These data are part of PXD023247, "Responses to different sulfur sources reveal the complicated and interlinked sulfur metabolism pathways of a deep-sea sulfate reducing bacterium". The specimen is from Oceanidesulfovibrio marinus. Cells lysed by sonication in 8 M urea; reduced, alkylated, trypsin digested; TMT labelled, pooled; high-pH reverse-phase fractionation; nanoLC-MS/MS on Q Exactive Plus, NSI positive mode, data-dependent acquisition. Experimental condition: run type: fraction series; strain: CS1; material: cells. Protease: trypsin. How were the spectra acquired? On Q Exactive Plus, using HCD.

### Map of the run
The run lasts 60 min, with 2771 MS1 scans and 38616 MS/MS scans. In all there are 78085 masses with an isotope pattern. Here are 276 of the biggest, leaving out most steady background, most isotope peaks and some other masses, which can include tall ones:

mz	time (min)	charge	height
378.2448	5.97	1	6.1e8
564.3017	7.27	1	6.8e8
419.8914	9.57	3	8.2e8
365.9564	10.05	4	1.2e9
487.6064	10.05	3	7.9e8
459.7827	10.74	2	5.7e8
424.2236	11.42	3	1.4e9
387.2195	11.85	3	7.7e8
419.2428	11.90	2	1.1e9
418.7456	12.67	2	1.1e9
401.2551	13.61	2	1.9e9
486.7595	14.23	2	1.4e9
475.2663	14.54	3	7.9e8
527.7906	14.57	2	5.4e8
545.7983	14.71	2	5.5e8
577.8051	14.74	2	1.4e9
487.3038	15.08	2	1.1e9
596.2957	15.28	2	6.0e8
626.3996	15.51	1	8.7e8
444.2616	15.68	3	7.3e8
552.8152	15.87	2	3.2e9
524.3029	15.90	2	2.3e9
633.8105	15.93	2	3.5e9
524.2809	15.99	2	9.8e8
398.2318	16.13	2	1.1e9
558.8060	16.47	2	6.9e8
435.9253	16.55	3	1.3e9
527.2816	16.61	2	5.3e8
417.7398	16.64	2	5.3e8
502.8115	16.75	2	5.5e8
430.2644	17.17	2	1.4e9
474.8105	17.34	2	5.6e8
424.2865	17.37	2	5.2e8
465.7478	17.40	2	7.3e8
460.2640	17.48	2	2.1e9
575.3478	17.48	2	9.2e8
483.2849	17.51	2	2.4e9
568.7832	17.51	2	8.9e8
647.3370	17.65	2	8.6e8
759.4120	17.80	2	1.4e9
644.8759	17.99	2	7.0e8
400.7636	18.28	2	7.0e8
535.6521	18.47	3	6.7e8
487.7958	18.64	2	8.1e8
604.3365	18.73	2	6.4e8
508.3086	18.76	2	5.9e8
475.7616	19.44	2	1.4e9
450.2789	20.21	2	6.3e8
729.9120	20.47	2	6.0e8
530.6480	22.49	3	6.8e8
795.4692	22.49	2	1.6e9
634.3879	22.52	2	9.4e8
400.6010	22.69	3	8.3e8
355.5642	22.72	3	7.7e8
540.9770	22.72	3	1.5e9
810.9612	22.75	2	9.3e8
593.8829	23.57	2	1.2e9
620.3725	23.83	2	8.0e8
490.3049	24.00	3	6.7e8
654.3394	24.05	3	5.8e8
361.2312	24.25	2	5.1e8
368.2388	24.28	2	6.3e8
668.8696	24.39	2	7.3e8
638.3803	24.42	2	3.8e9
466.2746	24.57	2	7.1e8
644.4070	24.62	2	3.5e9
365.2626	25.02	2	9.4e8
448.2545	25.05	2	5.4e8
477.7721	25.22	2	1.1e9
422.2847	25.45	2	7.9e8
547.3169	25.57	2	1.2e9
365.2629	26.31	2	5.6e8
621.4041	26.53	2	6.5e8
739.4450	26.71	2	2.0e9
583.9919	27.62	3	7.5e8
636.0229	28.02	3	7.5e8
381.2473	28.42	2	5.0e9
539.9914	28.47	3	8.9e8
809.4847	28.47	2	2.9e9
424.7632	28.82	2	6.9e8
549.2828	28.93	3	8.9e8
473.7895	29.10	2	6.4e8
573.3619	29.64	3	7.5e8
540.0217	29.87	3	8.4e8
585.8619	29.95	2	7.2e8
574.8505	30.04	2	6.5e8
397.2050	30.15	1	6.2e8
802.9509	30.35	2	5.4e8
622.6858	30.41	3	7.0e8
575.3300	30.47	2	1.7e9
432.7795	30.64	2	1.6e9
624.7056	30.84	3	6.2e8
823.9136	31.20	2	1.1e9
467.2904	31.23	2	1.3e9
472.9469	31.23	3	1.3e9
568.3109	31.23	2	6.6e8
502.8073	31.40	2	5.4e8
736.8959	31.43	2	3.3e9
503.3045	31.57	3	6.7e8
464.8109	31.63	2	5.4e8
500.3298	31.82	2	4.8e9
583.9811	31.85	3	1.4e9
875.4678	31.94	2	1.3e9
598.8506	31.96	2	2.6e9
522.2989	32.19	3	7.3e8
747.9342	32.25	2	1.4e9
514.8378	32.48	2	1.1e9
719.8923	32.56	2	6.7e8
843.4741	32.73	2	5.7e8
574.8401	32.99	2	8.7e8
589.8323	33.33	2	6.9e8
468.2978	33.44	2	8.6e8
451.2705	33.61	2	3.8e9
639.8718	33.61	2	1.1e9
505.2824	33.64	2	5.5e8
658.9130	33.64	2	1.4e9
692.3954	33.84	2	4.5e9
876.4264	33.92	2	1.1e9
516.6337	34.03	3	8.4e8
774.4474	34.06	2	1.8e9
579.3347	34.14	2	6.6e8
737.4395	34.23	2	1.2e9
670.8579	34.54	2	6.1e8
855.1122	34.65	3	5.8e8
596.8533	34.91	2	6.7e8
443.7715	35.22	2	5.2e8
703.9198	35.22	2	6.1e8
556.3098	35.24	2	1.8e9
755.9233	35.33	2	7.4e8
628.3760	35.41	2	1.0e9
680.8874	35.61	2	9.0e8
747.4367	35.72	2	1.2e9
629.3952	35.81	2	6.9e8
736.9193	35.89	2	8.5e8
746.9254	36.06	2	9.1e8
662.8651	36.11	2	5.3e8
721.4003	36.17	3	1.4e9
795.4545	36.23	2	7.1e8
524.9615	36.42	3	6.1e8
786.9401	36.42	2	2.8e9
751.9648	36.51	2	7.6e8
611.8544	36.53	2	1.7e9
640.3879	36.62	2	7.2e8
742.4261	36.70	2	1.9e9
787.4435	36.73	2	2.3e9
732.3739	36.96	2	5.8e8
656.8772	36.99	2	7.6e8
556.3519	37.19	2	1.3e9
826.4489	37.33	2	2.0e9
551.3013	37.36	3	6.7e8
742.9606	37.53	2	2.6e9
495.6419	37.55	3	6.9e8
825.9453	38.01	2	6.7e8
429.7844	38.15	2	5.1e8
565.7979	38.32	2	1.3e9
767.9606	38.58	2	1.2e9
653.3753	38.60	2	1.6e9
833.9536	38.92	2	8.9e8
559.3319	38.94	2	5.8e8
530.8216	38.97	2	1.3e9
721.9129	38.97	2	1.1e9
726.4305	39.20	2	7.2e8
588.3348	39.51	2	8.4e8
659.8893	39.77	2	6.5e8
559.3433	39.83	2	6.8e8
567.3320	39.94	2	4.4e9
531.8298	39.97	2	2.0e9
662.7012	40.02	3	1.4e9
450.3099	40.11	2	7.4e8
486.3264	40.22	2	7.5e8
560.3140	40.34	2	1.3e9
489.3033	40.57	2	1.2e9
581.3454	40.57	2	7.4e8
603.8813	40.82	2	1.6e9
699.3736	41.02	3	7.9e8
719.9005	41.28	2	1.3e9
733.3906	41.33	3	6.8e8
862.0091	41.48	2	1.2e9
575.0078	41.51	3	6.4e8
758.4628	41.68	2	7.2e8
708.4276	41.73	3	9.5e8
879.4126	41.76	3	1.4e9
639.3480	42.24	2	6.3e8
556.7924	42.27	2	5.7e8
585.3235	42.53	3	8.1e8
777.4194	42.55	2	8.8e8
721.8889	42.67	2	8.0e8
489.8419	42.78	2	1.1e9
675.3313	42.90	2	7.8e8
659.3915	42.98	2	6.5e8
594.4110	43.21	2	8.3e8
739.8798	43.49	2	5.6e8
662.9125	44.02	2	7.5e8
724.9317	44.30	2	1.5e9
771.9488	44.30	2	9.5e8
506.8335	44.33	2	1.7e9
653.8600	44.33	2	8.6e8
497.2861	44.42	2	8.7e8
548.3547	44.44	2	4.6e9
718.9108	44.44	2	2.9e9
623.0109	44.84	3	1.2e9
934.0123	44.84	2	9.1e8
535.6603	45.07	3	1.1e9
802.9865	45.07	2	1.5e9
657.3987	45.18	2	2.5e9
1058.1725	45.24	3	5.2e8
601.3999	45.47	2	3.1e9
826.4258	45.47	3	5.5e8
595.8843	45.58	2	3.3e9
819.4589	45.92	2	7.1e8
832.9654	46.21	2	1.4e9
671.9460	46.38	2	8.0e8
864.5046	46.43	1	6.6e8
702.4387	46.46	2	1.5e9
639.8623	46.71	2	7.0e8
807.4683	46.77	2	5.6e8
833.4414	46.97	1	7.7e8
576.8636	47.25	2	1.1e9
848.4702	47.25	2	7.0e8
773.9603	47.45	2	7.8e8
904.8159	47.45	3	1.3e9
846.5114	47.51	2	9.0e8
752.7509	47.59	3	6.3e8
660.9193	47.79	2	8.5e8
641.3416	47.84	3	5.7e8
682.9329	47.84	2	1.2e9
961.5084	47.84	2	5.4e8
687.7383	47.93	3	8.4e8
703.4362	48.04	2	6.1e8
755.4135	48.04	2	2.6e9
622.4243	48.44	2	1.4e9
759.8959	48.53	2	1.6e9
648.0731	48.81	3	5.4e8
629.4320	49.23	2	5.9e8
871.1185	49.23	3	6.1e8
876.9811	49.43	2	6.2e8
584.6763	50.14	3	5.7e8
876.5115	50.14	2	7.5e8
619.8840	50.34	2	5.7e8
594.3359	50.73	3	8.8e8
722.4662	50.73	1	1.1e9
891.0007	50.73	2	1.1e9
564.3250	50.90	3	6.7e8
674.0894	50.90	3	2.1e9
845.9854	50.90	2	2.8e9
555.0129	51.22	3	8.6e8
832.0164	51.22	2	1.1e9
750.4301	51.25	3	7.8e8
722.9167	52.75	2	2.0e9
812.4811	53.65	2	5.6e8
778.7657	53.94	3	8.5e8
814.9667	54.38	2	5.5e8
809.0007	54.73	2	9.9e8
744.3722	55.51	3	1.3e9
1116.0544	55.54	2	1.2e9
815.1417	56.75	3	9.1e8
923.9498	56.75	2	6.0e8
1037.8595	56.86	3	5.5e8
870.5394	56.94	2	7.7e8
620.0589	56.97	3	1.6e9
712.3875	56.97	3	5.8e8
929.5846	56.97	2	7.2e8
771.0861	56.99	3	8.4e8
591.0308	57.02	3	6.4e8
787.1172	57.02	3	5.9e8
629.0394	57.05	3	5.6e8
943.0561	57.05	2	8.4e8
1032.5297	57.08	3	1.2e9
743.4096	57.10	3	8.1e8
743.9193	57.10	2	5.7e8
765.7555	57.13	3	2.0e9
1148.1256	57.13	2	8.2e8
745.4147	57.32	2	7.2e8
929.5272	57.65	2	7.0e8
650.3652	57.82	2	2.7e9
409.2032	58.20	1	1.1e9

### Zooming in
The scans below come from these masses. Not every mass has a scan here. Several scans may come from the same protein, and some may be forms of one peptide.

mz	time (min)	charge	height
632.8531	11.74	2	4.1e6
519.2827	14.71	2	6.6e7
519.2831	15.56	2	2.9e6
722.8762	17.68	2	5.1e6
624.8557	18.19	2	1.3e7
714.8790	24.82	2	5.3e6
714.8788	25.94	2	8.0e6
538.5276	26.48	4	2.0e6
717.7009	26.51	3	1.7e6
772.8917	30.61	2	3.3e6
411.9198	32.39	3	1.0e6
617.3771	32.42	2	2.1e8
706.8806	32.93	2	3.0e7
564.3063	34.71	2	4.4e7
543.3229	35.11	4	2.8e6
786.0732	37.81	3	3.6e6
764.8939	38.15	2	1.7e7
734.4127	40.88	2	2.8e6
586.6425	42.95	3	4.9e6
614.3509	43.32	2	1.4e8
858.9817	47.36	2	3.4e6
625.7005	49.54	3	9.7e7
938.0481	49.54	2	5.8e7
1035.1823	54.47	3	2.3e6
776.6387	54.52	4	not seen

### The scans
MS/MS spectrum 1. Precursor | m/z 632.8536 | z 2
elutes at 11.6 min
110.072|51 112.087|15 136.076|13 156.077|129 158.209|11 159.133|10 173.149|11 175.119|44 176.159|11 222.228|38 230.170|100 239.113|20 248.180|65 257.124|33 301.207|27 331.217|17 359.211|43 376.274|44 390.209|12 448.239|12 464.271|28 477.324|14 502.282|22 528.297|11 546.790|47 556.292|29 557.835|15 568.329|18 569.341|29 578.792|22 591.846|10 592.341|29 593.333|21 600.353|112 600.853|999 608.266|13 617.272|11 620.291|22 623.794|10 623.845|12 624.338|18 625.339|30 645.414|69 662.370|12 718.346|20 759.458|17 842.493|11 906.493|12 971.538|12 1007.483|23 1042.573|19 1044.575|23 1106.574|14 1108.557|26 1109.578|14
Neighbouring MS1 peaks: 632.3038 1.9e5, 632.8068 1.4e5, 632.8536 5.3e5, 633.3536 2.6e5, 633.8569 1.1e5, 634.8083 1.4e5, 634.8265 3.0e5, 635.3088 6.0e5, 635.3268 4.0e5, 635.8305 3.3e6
First choice: (+229.16)-EM(+15.99)NPATK(+229.16), probability 90%
Fragment annotation: y1 376.27 | y2 477.32 | y4 645.41 | y5 759.46 | y6 906.49 | b1 359.21 | b3 620.29 | y6-CH4SO 842.49 | b3-CH4SO 556.29 | a1 331.22 | p-CH4SO(2+) 600.85 | p-H2O(2+) 623.85 | p-NH3(2+) 624.34 | whole tag 230.17

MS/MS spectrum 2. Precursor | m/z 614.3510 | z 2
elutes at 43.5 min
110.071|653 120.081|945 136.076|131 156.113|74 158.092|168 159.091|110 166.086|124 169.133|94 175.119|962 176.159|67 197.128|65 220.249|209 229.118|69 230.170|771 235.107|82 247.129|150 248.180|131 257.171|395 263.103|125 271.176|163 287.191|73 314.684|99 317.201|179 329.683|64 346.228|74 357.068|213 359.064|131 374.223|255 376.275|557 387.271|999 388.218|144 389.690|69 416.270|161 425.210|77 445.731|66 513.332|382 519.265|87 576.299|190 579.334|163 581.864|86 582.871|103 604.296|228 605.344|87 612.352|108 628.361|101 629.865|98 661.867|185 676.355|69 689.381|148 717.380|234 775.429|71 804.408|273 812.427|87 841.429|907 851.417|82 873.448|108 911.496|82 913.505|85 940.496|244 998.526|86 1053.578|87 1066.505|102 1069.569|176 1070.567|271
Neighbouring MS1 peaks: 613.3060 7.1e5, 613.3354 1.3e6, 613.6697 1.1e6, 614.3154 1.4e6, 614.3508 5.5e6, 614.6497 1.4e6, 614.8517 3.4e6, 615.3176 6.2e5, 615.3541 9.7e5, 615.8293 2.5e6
First choice: (+229.16)-SVYFDVLR, probability 99%
Fragment annotation: y1 175.12 | y3 387.27 | y6 812.43 | y7 911.50 | b1 317.20 | b2 416.27 | b3 579.33 | b5 841.43 | b6 940.50 | b7 1053.58 | y1-NH3 158.09 | y2-NH3 271.18 | p-H2O(2+) 605.34 | imm. F 120.08 | imm. Y 136.08 | whole tag 230.17

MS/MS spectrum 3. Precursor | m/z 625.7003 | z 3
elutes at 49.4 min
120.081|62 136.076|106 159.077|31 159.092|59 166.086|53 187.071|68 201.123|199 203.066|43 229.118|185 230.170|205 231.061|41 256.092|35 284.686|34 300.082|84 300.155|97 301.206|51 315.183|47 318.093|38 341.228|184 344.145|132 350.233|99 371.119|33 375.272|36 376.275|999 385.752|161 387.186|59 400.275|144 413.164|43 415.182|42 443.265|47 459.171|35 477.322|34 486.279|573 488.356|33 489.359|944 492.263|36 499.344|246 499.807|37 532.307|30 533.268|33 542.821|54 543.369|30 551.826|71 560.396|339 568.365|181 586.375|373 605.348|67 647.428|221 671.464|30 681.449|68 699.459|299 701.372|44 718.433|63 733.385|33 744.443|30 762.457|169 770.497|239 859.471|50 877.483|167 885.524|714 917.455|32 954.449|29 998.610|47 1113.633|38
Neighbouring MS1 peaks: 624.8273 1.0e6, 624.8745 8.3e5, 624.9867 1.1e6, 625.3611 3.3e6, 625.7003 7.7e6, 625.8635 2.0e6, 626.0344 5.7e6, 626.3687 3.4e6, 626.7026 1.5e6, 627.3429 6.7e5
First choice: (+229.16)-AVVSLADLDDSALK(+229.16), probability 99%
Fragment annotation: y1 376.28 | y2 489.36 | y3 560.40 | y4 647.43 | y5 762.46 | y6 877.48 | b1 301.21 | b2 400.28 | b3 499.34 | b4 586.38 | b5 699.46 | b6 770.50 | b7 885.52 | b8 998.61 | b9 1113.63 | y3-NH3 543.37 | y5-H2O 744.44 | y6-H2O 859.47 | b4-H2O 568.37 | b5-H2O 681.45 | a5 671.46 | int(SA) 159.08 | int(AD) 187.07 | int(SL) 201.12 | int(DS) 203.07 | int(DL) 229.12 | int(DD) 231.06 | int(DDS-H2O) 300.08 | int(LAD) 300.16 | int(DDS) 318.09 | int(DLD) 344.15 | int(SLAD) 387.19 | int(ADLD) 415.18 | int(DLDD) 459.17 | whole tag 230.17

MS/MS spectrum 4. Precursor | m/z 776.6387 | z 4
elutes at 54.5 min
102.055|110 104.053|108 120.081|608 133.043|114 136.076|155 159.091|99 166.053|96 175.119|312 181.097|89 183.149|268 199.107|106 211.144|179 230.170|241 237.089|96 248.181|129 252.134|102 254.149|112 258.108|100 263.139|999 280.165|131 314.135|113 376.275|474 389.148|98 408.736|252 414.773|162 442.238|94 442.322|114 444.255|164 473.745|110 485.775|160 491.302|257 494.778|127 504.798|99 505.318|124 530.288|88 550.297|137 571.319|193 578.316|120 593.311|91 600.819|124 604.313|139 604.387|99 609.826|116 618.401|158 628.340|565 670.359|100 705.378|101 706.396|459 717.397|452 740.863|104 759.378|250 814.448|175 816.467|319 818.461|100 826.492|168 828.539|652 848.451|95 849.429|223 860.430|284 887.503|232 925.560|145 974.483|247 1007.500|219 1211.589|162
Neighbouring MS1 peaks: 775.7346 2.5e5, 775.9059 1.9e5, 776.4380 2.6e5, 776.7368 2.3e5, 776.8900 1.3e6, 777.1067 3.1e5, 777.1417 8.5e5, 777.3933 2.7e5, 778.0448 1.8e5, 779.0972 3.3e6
First choice: (+229.16)-GESTIVATETM(+15.99)GEAPTAGFFTMGPALDR via the M+1 peak, probability 90%
Fragment annotation: y1 175.12 | y5 571.32 | y6 628.34 | y7 759.38 | y8 860.43 | y9 1007.50 | y11 1211.59 | y14(2+) 740.86 | b4 604.31 | b5 717.40 | b6 816.47 | b7 887.50 | int(GEA) 258.11 | imm. E 102.06 | imm. M 104.05 | imm. F 120.08 | whole tag 230.17

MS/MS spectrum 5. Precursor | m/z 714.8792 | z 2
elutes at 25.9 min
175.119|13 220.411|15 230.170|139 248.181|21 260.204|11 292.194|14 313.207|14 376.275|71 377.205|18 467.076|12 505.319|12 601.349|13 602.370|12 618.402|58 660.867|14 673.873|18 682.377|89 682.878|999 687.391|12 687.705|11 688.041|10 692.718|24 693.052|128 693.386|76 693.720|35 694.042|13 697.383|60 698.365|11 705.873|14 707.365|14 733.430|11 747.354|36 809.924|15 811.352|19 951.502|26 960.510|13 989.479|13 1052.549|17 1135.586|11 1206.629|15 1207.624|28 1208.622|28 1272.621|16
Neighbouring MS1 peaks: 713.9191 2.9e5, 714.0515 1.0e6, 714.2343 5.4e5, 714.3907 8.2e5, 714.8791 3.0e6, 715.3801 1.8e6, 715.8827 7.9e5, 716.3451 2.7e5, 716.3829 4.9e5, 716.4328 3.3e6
First choice: (+229.16)-M(+15.99)TSMDLEK(+229.16), probability 90%
Fragment annotation: y1 376.28 | y2 505.32 | y3 618.40 | y4 733.43 | y6 951.50 | y7 1052.55 | b1 377.21 | b5 811.35 | b5-CH4SO 747.35 | b7-CH4SO 989.48 | p-CH4SO(2+) 682.88 | p-H2O(2+) 705.87 | whole tag 230.17

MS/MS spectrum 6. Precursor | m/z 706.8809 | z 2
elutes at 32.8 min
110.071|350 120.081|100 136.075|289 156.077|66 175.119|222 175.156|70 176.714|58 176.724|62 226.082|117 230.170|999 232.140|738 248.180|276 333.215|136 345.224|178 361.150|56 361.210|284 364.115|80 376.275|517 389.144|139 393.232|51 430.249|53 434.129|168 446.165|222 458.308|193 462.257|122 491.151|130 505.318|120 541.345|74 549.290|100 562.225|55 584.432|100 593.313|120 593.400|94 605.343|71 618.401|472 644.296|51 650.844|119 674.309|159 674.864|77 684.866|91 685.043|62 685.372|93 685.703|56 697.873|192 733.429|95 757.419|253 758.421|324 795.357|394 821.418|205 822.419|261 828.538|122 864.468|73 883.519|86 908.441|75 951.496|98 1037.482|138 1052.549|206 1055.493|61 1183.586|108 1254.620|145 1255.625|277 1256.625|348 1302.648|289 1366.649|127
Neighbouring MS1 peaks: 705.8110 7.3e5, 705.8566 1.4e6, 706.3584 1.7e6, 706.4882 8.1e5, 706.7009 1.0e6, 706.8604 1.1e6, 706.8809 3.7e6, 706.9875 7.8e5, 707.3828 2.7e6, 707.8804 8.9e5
Against scan 5, this peptide measures about 16.00 Da lighter. The peaks in common include scan 5's y1, y2, y3, y4, y6 and y7. Shifted by that mass: that scan's b1 to 361.21, b5 to 795.36.
First choice: (+229.16)-MTSMDLEK(+229.16), probability 99%
Fragment annotation: y1 376.28 | y2 505.32 | y3 618.40 | y4 733.43 | y5 864.47 | y6 951.50 | y7 1052.55 | b1 361.21 | b2 462.26 | b3 549.29 | b5 795.36 | b6 908.44 | b7 1037.48 | a1 333.22 | p-H2O(2+) 697.87 | whole tag 230.17

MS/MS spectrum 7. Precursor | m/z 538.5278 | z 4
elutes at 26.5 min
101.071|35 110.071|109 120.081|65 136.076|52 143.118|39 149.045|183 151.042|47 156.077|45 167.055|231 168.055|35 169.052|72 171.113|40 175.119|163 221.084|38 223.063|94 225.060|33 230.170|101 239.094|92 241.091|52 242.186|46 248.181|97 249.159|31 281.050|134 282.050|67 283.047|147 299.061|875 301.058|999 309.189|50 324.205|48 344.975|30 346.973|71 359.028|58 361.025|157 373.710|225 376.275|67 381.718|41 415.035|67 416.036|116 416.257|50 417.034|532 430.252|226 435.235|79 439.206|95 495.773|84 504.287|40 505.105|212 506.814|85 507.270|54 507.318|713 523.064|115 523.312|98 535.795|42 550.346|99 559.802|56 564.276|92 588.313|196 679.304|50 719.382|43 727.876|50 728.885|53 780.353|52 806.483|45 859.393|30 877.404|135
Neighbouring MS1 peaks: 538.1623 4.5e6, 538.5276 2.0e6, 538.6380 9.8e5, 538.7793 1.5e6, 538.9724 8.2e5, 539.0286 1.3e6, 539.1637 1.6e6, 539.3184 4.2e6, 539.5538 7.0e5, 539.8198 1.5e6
First choice: (+229.16)-HIHELMQGVPTDEPYR, probability 99%
Fragment annotation: y1 175.12 | y3 435.24 | y4 564.28 | y5 679.30 | y6 780.35 | y7 877.40 | y7(2+) 439.21 | b3(2+) 309.19 | b4(2+) 373.71 | b5(2+) 430.25 | b6(2+) 495.77 | b7(2+) 559.80 | b8(2+) 588.31 | y7-H2O 859.39 | imm. Q 101.07 | imm. H 110.07 | imm. Y 136.08 | whole tag 230.17

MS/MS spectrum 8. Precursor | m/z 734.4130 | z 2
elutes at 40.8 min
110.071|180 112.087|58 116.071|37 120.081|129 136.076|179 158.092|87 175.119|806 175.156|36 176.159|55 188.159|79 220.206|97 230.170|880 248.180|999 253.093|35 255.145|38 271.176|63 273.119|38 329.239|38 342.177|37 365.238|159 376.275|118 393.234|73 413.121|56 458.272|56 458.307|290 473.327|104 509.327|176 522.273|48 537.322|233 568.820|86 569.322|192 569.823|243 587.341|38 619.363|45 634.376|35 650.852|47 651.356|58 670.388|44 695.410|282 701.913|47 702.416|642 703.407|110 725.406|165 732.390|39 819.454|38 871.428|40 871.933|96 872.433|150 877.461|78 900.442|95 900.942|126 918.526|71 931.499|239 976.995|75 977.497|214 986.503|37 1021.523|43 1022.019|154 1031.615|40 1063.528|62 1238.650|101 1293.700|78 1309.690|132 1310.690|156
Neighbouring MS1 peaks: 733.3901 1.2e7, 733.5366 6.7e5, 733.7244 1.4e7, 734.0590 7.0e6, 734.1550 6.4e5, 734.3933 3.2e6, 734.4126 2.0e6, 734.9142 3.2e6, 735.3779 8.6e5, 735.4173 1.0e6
First choice: no confident match

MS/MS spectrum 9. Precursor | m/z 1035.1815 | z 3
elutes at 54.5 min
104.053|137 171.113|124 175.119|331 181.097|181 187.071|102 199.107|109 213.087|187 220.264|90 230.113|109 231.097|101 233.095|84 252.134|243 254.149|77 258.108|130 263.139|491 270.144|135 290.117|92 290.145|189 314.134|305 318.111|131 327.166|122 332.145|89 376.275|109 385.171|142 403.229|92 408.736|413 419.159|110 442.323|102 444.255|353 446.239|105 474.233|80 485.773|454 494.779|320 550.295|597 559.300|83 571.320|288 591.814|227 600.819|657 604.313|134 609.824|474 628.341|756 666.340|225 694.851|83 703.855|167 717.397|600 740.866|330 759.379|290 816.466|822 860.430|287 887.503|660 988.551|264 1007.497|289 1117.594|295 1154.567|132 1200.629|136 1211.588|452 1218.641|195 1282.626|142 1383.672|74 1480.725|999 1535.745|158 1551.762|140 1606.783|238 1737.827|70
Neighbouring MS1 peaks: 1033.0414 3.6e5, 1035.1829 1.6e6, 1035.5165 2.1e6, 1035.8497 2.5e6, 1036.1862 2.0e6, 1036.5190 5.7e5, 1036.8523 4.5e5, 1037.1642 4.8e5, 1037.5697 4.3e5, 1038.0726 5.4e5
First choice: (+229.16)-GESTIVATETM(+15.99)GEAPTAGFFTMGPALDR via the M+1 peak, probability 90%
Fragment annotation: y1 175.12 | y2 290.15 | y3 403.23 | y5 571.32 | y6 628.34 | y7 759.38 | y8 860.43 | y9 1007.50 | y10 1154.57 | y11 1211.59 | y12 1282.63 | y13 1383.67 | y14 1480.73 | y14(2+) 740.87 | y17 1737.83 | b4 604.31 | b5 717.40 | b6 816.47 | b7 887.50 | b8 988.55 | b9 1117.59 | b10 1218.64 | b10-H2O 1200.63 | int(VA) 171.11 | int(PT-H2O) 181.10 | int(GE) 187.07 | int(PT) 199.11 | int(TE-H2O) 213.09 | int(TAG) 230.11 | int(TE) 231.10 | int(TM) 233.10 | int(APT-H2O) 252.13 | int(GEA) 258.11 | int(APT) 270.14 | int(TMG) 290.12 | int(TET-H2O) 314.13 | int(PTAG) 327.17 | int(TET) 332.15 | int(PTAGF) 474.23 | imm. M 104.05

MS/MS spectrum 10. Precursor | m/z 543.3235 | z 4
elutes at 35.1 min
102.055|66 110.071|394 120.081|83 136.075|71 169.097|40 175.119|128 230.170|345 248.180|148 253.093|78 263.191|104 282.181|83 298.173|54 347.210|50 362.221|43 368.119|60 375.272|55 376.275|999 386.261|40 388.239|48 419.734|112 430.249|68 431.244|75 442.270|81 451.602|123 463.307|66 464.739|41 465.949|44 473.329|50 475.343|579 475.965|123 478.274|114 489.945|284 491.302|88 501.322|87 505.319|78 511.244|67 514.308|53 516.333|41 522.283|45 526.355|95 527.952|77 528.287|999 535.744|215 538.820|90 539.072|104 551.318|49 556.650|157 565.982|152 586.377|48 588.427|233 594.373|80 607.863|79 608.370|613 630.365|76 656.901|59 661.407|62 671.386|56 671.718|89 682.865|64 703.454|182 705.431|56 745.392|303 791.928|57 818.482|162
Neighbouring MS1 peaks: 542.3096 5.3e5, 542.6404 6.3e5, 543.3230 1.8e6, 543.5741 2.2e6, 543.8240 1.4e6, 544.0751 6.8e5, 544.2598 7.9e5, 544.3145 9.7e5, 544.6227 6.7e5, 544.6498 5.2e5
First choice: (+229.16)-ASLEDLK(+229.16)HDDIVK(+229.16), probability 99%
Fragment annotation: y1 376.28 | y2 475.34 | y3 588.43 | y4 703.45 | y5 818.48 | y6(2+) 478.27 | y7(2+) 656.90 | y8(3+) 475.97 | y9(3+) 514.31 | b2 388.24 | b3 501.32 | b4 630.37 | b5 745.39 | b7(2+) 608.37 | b8(3+) 451.60 | b9(3+) 489.95 | b10(2+) 791.93 | b10(3+) 528.29 | b11(3+) 565.98 | a3 473.33 | p-H2O(4+) 538.82 | int(HD) 253.09 | int(HDD) 368.12 | int(DLK(+229.16)) 586.38 | imm. E 102.06 | imm. H 110.07 | whole tag 230.17 | p-H2O(4+)+i 539.07

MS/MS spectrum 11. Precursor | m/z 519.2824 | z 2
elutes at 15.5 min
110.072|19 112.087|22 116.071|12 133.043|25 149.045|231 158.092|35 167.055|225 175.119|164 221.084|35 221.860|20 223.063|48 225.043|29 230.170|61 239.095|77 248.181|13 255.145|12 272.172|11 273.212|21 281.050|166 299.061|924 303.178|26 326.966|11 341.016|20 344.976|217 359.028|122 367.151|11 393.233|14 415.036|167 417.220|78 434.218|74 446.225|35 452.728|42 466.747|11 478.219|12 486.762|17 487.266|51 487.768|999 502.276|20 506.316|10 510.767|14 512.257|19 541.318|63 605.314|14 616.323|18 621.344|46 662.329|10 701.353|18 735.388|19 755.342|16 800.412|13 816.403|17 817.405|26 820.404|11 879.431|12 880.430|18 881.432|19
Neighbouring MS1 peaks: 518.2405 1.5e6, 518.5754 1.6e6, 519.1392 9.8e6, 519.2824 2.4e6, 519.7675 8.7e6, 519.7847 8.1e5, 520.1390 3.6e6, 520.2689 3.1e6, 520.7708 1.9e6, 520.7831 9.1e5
First choice: (+229.16)-YLN(+0.98)GQGR, probability 40%; alternatively other, probability 60%
Fragment annotation: y1 175.12 | y4 417.22 | b1 393.23 | b2 506.32 | b3 621.34 | y1-NH3 158.09 | p-NH3(2+) 510.77 | imm. R-NH3 112.09 | whole tag 230.17

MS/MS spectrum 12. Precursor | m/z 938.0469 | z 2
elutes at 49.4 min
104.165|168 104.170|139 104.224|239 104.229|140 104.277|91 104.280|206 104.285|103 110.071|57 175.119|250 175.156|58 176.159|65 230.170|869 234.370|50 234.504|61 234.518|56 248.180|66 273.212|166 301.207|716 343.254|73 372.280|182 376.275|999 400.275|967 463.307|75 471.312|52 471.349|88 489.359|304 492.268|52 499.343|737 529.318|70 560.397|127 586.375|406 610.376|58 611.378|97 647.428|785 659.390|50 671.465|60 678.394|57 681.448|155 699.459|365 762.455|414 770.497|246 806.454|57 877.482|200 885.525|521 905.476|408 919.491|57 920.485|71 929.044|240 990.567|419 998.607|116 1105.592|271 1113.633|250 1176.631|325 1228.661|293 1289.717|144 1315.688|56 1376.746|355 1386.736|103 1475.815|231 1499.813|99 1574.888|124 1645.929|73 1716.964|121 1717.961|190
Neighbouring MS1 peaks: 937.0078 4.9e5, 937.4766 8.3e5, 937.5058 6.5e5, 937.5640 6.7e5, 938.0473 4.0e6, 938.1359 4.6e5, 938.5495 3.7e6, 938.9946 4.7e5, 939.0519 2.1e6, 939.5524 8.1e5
The same neutral mass as scan 3, in a different charge state and at about the same time. Recurring here: that scan's b8, b9, y1, y2, y3, y4, y5 and y6.
First choice: (+229.16)-AVVSLADLDDSALK(+229.16), probability 99%
Fragment annotation: y1 376.28 | y2 489.36 | y3 560.40 | y4 647.43 | y5 762.46 | y6 877.48 | y7 990.57 | y8 1105.59 | y9 1176.63 | y10 1289.72 | y11 1376.75 | y12 1475.82 | y13 1574.89 | b1 301.21 | b2 400.28 | b3 499.34 | b4 586.38 | b5 699.46 | b6 770.50 | b7 885.53 | b8 998.61 | b9 1113.63 | b10 1228.66 | b11 1315.69 | b12 1386.74 | b13 1499.81 | b5-H2O 681.45 | a1 273.21 | a2 372.28 | a3 471.35 | a5 671.47 | p-H2O(2+) 929.04 | whole tag 230.17

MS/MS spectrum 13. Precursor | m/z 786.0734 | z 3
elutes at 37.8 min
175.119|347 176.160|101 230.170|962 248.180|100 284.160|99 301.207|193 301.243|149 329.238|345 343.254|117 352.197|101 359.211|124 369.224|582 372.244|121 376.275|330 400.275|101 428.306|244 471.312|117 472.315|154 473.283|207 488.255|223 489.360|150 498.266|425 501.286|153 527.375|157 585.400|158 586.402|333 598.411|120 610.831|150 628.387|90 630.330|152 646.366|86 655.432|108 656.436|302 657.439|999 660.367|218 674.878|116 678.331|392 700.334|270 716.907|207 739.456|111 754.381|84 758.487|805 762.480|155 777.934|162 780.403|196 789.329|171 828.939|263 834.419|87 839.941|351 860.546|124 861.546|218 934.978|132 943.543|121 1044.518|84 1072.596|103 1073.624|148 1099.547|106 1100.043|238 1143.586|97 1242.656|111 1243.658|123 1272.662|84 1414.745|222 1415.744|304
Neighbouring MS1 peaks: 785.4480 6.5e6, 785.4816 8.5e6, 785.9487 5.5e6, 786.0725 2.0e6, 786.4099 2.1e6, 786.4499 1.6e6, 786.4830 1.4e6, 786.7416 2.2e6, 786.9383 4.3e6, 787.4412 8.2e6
First choice: (+229.16)-EEPDK(+229.16)YVLMDQFNNR, probability 99%
Fragment annotation: y1 175.12 | y5 678.33 | y11(2+) 828.94 | y13(2+) 934.98 | b1 359.21 | b2 488.26 | b4 700.33 | b6(2+) 610.83 | b7(2+) 660.37 | b8(2+) 716.91 | b10(2+) 839.94 | whole tag 230.17
Another precursor seems to contribute: (+229.16)-AAEEGFSYLK(+229.16), 2+, precursor 786.94. Ions: b2 372.24 | y1 376.28 | y2 489.36 | b3 501.29 | b4 630.33 | y4 739.46 | b6 834.42 | y6 943.54 | y9 1272.66

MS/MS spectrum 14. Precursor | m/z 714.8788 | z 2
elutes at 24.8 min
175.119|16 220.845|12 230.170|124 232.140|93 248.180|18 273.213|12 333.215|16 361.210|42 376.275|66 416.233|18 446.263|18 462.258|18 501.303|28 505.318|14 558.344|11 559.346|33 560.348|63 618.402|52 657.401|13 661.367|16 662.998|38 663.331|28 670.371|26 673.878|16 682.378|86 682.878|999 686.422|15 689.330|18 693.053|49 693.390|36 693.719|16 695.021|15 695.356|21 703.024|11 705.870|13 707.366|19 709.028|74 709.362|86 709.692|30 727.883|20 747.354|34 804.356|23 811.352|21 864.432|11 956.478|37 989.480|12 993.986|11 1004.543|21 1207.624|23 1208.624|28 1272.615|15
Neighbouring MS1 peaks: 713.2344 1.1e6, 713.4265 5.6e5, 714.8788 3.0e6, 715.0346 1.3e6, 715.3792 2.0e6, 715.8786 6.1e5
The same precursor as scan 5. A modification may sit on another residue here, which would move the fragments between the two sites. The peaks in common include that scan's b5, y1, y2 and y3.
First choice: (+229.16)-MTSM(+15.99)DLEK(+229.16), probability 90%
Fragment annotation: y1 376.28 | y2 505.32 | y3 618.40 | b1 361.21 | b2 462.26 | b5 811.35 | y7-CH4SO 1004.54 | b5-CH4SO 747.35 | b7-CH4SO 989.48 | a1 333.22 | p-CH4SO(2+) 682.88 | p-H2O(2+) 705.87 | whole tag 230.17

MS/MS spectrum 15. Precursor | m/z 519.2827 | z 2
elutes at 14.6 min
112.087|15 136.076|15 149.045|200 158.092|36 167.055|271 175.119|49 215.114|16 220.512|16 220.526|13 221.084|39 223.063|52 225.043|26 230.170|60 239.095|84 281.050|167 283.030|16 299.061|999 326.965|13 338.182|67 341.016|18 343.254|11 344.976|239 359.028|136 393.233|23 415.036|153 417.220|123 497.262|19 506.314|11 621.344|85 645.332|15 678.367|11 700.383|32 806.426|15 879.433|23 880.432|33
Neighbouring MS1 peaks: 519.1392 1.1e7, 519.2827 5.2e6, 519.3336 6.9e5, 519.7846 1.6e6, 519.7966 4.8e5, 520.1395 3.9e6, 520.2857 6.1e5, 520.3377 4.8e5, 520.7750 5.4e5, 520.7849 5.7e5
First choice: (+229.16)-YLN(+0.98)GQGR, probability 90%
Fragment annotation: y1 175.12 | y4 417.22 | y6 645.33 | b1 393.23 | b2 506.31 | b3 621.34 | b4 678.37 | b5 806.43 | y1-NH3 158.09 | y2-NH3 215.11 | imm. R-NH3 112.09 | imm. Y 136.08 | whole tag 230.17

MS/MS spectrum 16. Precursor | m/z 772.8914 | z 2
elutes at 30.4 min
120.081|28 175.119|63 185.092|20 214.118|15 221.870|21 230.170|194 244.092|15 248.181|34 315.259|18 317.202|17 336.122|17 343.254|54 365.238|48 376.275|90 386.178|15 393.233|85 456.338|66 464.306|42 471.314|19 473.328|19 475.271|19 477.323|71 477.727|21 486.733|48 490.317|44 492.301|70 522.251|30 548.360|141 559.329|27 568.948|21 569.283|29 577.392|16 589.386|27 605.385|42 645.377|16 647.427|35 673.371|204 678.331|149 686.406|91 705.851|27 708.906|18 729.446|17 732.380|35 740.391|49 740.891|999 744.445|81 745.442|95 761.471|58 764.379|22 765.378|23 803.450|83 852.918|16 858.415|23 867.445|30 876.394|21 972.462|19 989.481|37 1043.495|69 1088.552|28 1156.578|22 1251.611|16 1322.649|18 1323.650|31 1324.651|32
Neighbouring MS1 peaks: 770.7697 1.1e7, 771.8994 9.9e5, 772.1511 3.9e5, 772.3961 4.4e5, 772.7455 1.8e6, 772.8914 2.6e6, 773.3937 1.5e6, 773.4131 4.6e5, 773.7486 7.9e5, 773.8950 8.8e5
First choice: (+229.16)-YVLM(+15.99)DQFNNR, probability 99%
Fragment annotation: y1 175.12 | y5 678.33 | b1 393.23 | b2 492.30 | b3 605.39 | b5 867.45 | y3-NH3 386.18 | y7-CH4SO 876.39 | y8-CH4SO 989.48 | y9-CH4SO 1088.55 | b5-CH4SO 803.45 | a1 365.24 | a2 464.31 | a3 577.39 | p-CH4SO(2+) 740.89 | p-NH3(2+) 764.38 | imm. F 120.08 | whole tag 230.17
Another precursor seems to contribute: (+229.16)-STGPGGGDGGALGADGVNVATK(+229.16), 3+, precursor 772.75. Ions: y1 376.28 | b3 475.27 | y2 477.32 | y3 548.36 | y4 647.43 | y5 761.47 | b8 858.42 | b10 972.46 | b11 1043.50 | b12 1156.58

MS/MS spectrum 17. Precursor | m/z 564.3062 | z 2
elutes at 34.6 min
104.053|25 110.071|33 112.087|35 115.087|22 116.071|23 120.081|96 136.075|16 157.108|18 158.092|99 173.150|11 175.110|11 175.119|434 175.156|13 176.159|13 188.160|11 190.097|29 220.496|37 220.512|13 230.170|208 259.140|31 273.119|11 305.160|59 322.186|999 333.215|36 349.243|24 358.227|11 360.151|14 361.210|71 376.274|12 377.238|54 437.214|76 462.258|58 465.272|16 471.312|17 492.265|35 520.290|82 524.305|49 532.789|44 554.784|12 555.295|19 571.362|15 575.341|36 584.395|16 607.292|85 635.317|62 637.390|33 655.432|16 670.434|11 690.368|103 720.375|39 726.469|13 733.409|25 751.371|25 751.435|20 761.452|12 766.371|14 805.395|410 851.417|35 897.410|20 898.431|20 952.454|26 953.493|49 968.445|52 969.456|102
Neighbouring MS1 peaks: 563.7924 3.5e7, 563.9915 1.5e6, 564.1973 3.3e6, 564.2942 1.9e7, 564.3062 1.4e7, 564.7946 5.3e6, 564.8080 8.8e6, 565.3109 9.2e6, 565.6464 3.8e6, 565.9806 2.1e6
First choice: (+229.16)-FFINSDR, probability 98%
Fragment annotation: y1 175.12 | y6 751.37 | b1 377.24 | b2 524.31 | b3 637.39 | b4 751.44 | b6 953.49 | y1-H2O 157.11 | y1-NH3 158.09 | y2-NH3 273.12 | y3-NH3 360.15 | a1 349.24 | p-H2O(2+) 555.30 | imm. R-NH3 112.09 | imm. F 120.08 | whole tag 230.17

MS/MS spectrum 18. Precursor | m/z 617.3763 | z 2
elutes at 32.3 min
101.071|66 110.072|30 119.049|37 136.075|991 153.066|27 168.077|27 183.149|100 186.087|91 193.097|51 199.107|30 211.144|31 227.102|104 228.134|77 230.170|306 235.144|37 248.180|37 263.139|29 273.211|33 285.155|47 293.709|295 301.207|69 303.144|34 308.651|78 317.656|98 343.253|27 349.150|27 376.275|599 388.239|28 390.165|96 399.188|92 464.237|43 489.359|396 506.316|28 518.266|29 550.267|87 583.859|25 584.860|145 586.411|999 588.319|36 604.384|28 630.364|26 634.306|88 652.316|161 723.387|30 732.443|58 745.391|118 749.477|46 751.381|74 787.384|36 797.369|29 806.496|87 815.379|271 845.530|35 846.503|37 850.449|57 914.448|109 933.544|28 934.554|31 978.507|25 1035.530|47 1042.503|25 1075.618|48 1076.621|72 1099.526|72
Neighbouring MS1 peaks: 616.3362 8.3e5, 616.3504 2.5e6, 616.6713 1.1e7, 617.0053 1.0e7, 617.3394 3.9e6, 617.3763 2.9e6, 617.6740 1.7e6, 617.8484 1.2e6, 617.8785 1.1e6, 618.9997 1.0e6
Relative to scan 10, the neutral mass is about 936.53 Da lighter. The peaks in common include scan 10's b2, b4, b5 and y1.
First choice: (+229.16)-ASLEDLK(+229.16), probability 98%
Fragment annotation: y1 376.28 | y2 489.36 | y3 604.38 | y5 846.50 | y6 933.54 | b1 301.21 | b2 388.24 | b4 630.36 | b5 745.39 | a1 273.21 | whole tag 230.17 | y6+i 934.55

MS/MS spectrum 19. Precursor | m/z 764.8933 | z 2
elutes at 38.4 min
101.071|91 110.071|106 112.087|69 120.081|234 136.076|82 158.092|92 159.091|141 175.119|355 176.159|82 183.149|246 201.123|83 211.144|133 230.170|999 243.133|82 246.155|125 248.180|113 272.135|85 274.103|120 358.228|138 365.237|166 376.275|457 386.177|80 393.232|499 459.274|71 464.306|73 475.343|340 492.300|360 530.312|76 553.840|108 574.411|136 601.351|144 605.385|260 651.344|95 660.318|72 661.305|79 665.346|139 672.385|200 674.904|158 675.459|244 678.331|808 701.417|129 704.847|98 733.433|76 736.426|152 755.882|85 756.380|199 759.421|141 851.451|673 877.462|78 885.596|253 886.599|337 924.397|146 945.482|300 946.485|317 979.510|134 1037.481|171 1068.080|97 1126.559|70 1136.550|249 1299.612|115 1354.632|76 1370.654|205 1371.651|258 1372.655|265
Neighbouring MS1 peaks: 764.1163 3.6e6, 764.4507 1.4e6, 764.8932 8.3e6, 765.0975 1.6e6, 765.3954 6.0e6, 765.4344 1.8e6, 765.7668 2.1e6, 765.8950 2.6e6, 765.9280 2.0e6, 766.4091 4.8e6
Compared with scan 16, the neutral mass is about 16.00 Da lighter. The peaks in common include scan 16's b1, b2, b3, y1 and y5. Shifted by that mass: scan 16's b5 to 851.45.
First choice: (+229.16)-YVLMDQFNNR, probability 99%
Fragment annotation: y1 175.12 | y5 678.33 | y7 924.40 | y8 1037.48 | y9 1136.55 | b1 393.23 | b2 492.30 | b3 605.39 | b4 736.43 | b5 851.45 | b6 979.51 | y1-NH3 158.09 | y2-NH3 272.14 | y3-NH3 386.18 | y5-NH3 661.31 | a1 365.24 | a2 464.31 | p-H2O(2+) 755.88 | p-NH3(2+) 756.38 | imm. Q 101.07 | imm. R-NH3 112.09 | imm. F 120.08 | imm. Y 136.08 | whole tag 230.17

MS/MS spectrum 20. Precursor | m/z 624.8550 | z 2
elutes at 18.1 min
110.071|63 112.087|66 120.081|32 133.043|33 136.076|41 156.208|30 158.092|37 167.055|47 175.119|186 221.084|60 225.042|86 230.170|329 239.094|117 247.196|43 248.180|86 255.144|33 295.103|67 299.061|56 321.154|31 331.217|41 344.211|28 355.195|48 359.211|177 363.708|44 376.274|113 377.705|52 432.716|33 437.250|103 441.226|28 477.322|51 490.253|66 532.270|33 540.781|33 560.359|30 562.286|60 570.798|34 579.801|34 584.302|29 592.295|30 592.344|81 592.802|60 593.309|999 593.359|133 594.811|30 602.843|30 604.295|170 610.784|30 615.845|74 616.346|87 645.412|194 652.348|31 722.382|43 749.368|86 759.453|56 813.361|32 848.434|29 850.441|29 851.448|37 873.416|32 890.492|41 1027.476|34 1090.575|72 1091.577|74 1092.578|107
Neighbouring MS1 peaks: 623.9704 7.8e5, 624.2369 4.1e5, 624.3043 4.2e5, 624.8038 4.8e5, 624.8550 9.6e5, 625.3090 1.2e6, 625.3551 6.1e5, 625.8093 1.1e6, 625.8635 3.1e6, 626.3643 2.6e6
Compared with scan 1, this peptide measures about 16.00 Da lighter. Shared peaks include scan 1's b1, y1, y2, y4 and y5. Shifted by that mass: scan 1's b3 to 604.30, y6 to 890.49.
First choice: (+229.16)-EMNPATK(+229.16), probability 98%
Fragment annotation: y1 376.27 | y2 477.32 | y4 645.41 | y5 759.45 | y6 890.49 | b1 359.21 | b2 490.25 | b3 604.30 | a1 331.22 | p-H2O(2+) 615.85 | p-NH3(2+) 616.35 | whole tag 230.17

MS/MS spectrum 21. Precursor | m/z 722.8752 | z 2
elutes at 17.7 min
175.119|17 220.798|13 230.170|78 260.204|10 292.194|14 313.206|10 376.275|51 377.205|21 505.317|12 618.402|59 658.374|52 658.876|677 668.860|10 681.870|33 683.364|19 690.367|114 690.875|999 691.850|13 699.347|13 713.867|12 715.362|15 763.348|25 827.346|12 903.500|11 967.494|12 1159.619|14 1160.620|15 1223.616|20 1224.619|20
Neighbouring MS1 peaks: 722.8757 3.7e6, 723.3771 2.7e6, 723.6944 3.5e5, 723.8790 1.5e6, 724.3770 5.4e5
Compared with scan 5, this peptide measures about 15.99 Da heavier. Recurring here: scan 5's b1, y1, y2 and y3. Shifted by that mass: scan 5's b5 to 827.35, y6 to 967.49.
First choice: (+229.16)-M(+15.99)TSM(+15.99)DLEK(+229.16), probability 90%
Fragment annotation: y1 376.28 | y2 505.32 | y3 618.40 | y6 967.49 | b1 377.21 | b5 827.35 | y6-CH4SO 903.50 | b5-CH4SO 763.35 | p-CH4SO(2+) 690.88 | p-H2O(2+) 713.87 | whole tag 230.17

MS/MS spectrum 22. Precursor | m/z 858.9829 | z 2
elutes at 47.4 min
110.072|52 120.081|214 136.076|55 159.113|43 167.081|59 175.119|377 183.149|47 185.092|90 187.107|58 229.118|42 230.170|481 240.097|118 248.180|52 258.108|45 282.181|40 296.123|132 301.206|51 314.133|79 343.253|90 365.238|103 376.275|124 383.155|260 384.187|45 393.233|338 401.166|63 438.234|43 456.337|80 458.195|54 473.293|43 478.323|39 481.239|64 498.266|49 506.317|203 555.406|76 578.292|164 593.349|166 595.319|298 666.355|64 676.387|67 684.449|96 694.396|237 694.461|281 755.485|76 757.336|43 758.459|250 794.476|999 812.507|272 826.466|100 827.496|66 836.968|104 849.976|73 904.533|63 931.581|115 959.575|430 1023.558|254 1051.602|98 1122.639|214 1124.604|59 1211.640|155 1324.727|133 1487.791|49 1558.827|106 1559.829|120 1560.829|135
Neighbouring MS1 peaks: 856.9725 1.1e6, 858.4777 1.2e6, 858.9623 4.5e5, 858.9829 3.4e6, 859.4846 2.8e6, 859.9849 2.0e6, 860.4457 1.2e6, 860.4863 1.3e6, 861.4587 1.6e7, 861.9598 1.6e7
First choice: (+229.16)-YLSTPLFAPPPER, probability 99%
Fragment annotation: y1 175.12 | y4 498.27 | y5 595.32 | y6 666.36 | y9 1023.56 | y10 1124.60 | y11 1211.64 | y12 1324.73 | b1 393.23 | b2 506.32 | b3 593.35 | b4 694.40 | b6 904.53 | b7 1051.60 | b8 1122.64 | y3-NH3 384.19 | y4-NH3 481.24 | y5-NH3 578.29 | b4-H2O 676.39 | a1 365.24 | a2 478.32 | p-H2O(2+) 849.98 | imm. F 120.08 | imm. Y 136.08 | whole tag 230.17

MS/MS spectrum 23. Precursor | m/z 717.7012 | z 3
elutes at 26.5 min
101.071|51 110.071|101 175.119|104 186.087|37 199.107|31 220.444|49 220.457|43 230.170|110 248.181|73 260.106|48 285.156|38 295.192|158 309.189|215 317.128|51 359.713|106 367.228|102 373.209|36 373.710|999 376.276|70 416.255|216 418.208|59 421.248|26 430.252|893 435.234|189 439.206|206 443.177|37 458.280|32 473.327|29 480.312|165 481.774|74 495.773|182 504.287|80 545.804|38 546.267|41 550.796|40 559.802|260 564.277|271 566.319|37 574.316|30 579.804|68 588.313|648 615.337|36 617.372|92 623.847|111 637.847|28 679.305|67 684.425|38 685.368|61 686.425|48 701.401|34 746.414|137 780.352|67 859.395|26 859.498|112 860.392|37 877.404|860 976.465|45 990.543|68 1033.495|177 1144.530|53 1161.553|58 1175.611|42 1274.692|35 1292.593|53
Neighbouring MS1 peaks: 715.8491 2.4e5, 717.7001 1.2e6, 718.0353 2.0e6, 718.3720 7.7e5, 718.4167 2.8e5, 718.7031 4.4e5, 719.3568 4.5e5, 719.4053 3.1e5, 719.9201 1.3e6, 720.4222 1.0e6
Same neutral mass as scan 7, at another charge and at about the same time. The peaks in common include that scan's b8(2+), y1, y3, y4, y5, y6, y7 and y7(2+).
First choice: (+229.16)-HIHELMQGVPTDEPYR, probability 99%
Fragment annotation: y1 175.12 | y3 435.23 | y4 564.28 | y5 679.31 | y6 780.35 | y7 877.40 | y7(2+) 439.21 | y8 976.47 | y9 1033.50 | y10 1161.55 | y11 1292.59 | b1 367.23 | b2 480.31 | b3 617.37 | b3(2+) 309.19 | b4 746.41 | b4(2+) 373.71 | b5 859.50 | b5(2+) 430.25 | b6 990.54 | b6(2+) 495.77 | b7(2+) 559.80 | b8 1175.61 | b8(2+) 588.31 | b9 1274.69 | b9(2+) 637.85 | y3-NH3 418.21 | y4-H2O 546.27 | y7-H2O 859.40 | y10-NH3 1144.53 | b5-H2O(2+) 421.25 | b7-H2O(2+) 550.80 | b8-NH3(2+) 579.80 | int(QG) 186.09 | int(PT) 199.11 | int(MQ) 260.11 | int(QGV) 285.16 | int(MQG) 317.13 | int(PTDE) 443.18 | imm. Q 101.07 | imm. H 110.07 | whole tag 230.17

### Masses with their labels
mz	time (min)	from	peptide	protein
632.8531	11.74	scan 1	(+229.16)-EM(+15.99)NPATK(+229.16)	cysteine synthase (A0ABX6NFW0)
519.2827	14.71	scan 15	(+229.16)-YLN(+0.98)GQGR	cysteine synthase (A0ABX6NFW0)
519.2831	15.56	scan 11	(+229.16)-YLN(+0.98)GQGR (only a guess)	cysteine synthase (A0ABX6NFW0), if the peptide is right
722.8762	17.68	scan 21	(+229.16)-M(+15.99)TSM(+15.99)DLEK(+229.16)	cysteine synthase (A0ABX6NFW0)
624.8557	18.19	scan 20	(+229.16)-EMNPATK(+229.16)	cysteine synthase (A0ABX6NFW0)
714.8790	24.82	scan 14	(+229.16)-MTSM(+15.99)DLEK(+229.16)	cysteine synthase (A0ABX6NFW0)
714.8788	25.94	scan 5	(+229.16)-M(+15.99)TSMDLEK(+229.16)	cysteine synthase (A0ABX6NFW0)
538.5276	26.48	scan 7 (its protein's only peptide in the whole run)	(+229.16)-HIHELMQGVPTDEPYR	FAD-binding oxidoreductase (A0ABX6NBJ7) (rests on one peptide)
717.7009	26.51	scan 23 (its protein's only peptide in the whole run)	(+229.16)-HIHELMQGVPTDEPYR	FAD-binding oxidoreductase (A0ABX6NBJ7) (rests on one peptide)
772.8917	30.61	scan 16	(+229.16)-YVLM(+15.99)DQFNNR	cysteine synthase (A0ABX6NFW0)
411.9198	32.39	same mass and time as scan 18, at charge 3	(+229.16)-ASLEDLK(+229.16)	cysteine synthase (A0ABX6NFW0)
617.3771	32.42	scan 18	(+229.16)-ASLEDLK(+229.16)	cysteine synthase (A0ABX6NFW0)
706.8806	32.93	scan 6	(+229.16)-MTSMDLEK(+229.16)	cysteine synthase (A0ABX6NFW0)
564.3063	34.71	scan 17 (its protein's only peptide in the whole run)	(+229.16)-FFINSDR	Uncharacterized protein (A0ABX6NDX4) (rests on one peptide)
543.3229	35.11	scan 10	(+229.16)-ASLEDLK(+229.16)HDDIVK(+229.16)	cysteine synthase (A0ABX6NFW0)
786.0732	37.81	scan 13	(+229.16)-EEPDK(+229.16)YVLMDQFNNR	cysteine synthase (A0ABX6NFW0)
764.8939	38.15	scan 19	(+229.16)-YVLMDQFNNR	cysteine synthase (A0ABX6NFW0)
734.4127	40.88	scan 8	unassigned	-
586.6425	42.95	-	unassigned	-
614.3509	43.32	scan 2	(+229.16)-SVYFDVLR	cysteine synthase (A0ABX6NFW0)
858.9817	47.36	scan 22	(+229.16)-YLSTPLFAPPPER	cysteine synthase (A0ABX6NFW0)
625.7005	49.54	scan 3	(+229.16)-AVVSLADLDDSALK(+229.16)	cysteine synthase (A0ABX6NFW0)
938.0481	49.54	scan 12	(+229.16)-AVVSLADLDDSALK(+229.16)	cysteine synthase (A0ABX6NFW0)
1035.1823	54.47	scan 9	(+229.16)-GESTIVATETM(+15.99)GEAPTAGFFTMGPALDR via the M+1 peak	cysteine synthase (A0ABX6NFW0)
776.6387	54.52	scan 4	(+229.16)-GESTIVATETM(+15.99)GEAPTAGFFTMGPALDR via the M+1 peak	cysteine synthase (A0ABX6NFW0)

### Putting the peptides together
- Scans 1, 2, 3, 4, 5, 6, 9, 10, 12, 13, 14, 15, 16, 18, 19, 20, 21 and 22: 11 peptides of cysteine synthase (E8L03_09290, A0ABX6NFW0). These scans cover residues 137-151, 195-201, 293-305, 315-342, 361-367, 371-384, 448-455, 462-469 and 495-507 of its 770 residues. Scan 11 may belong here too.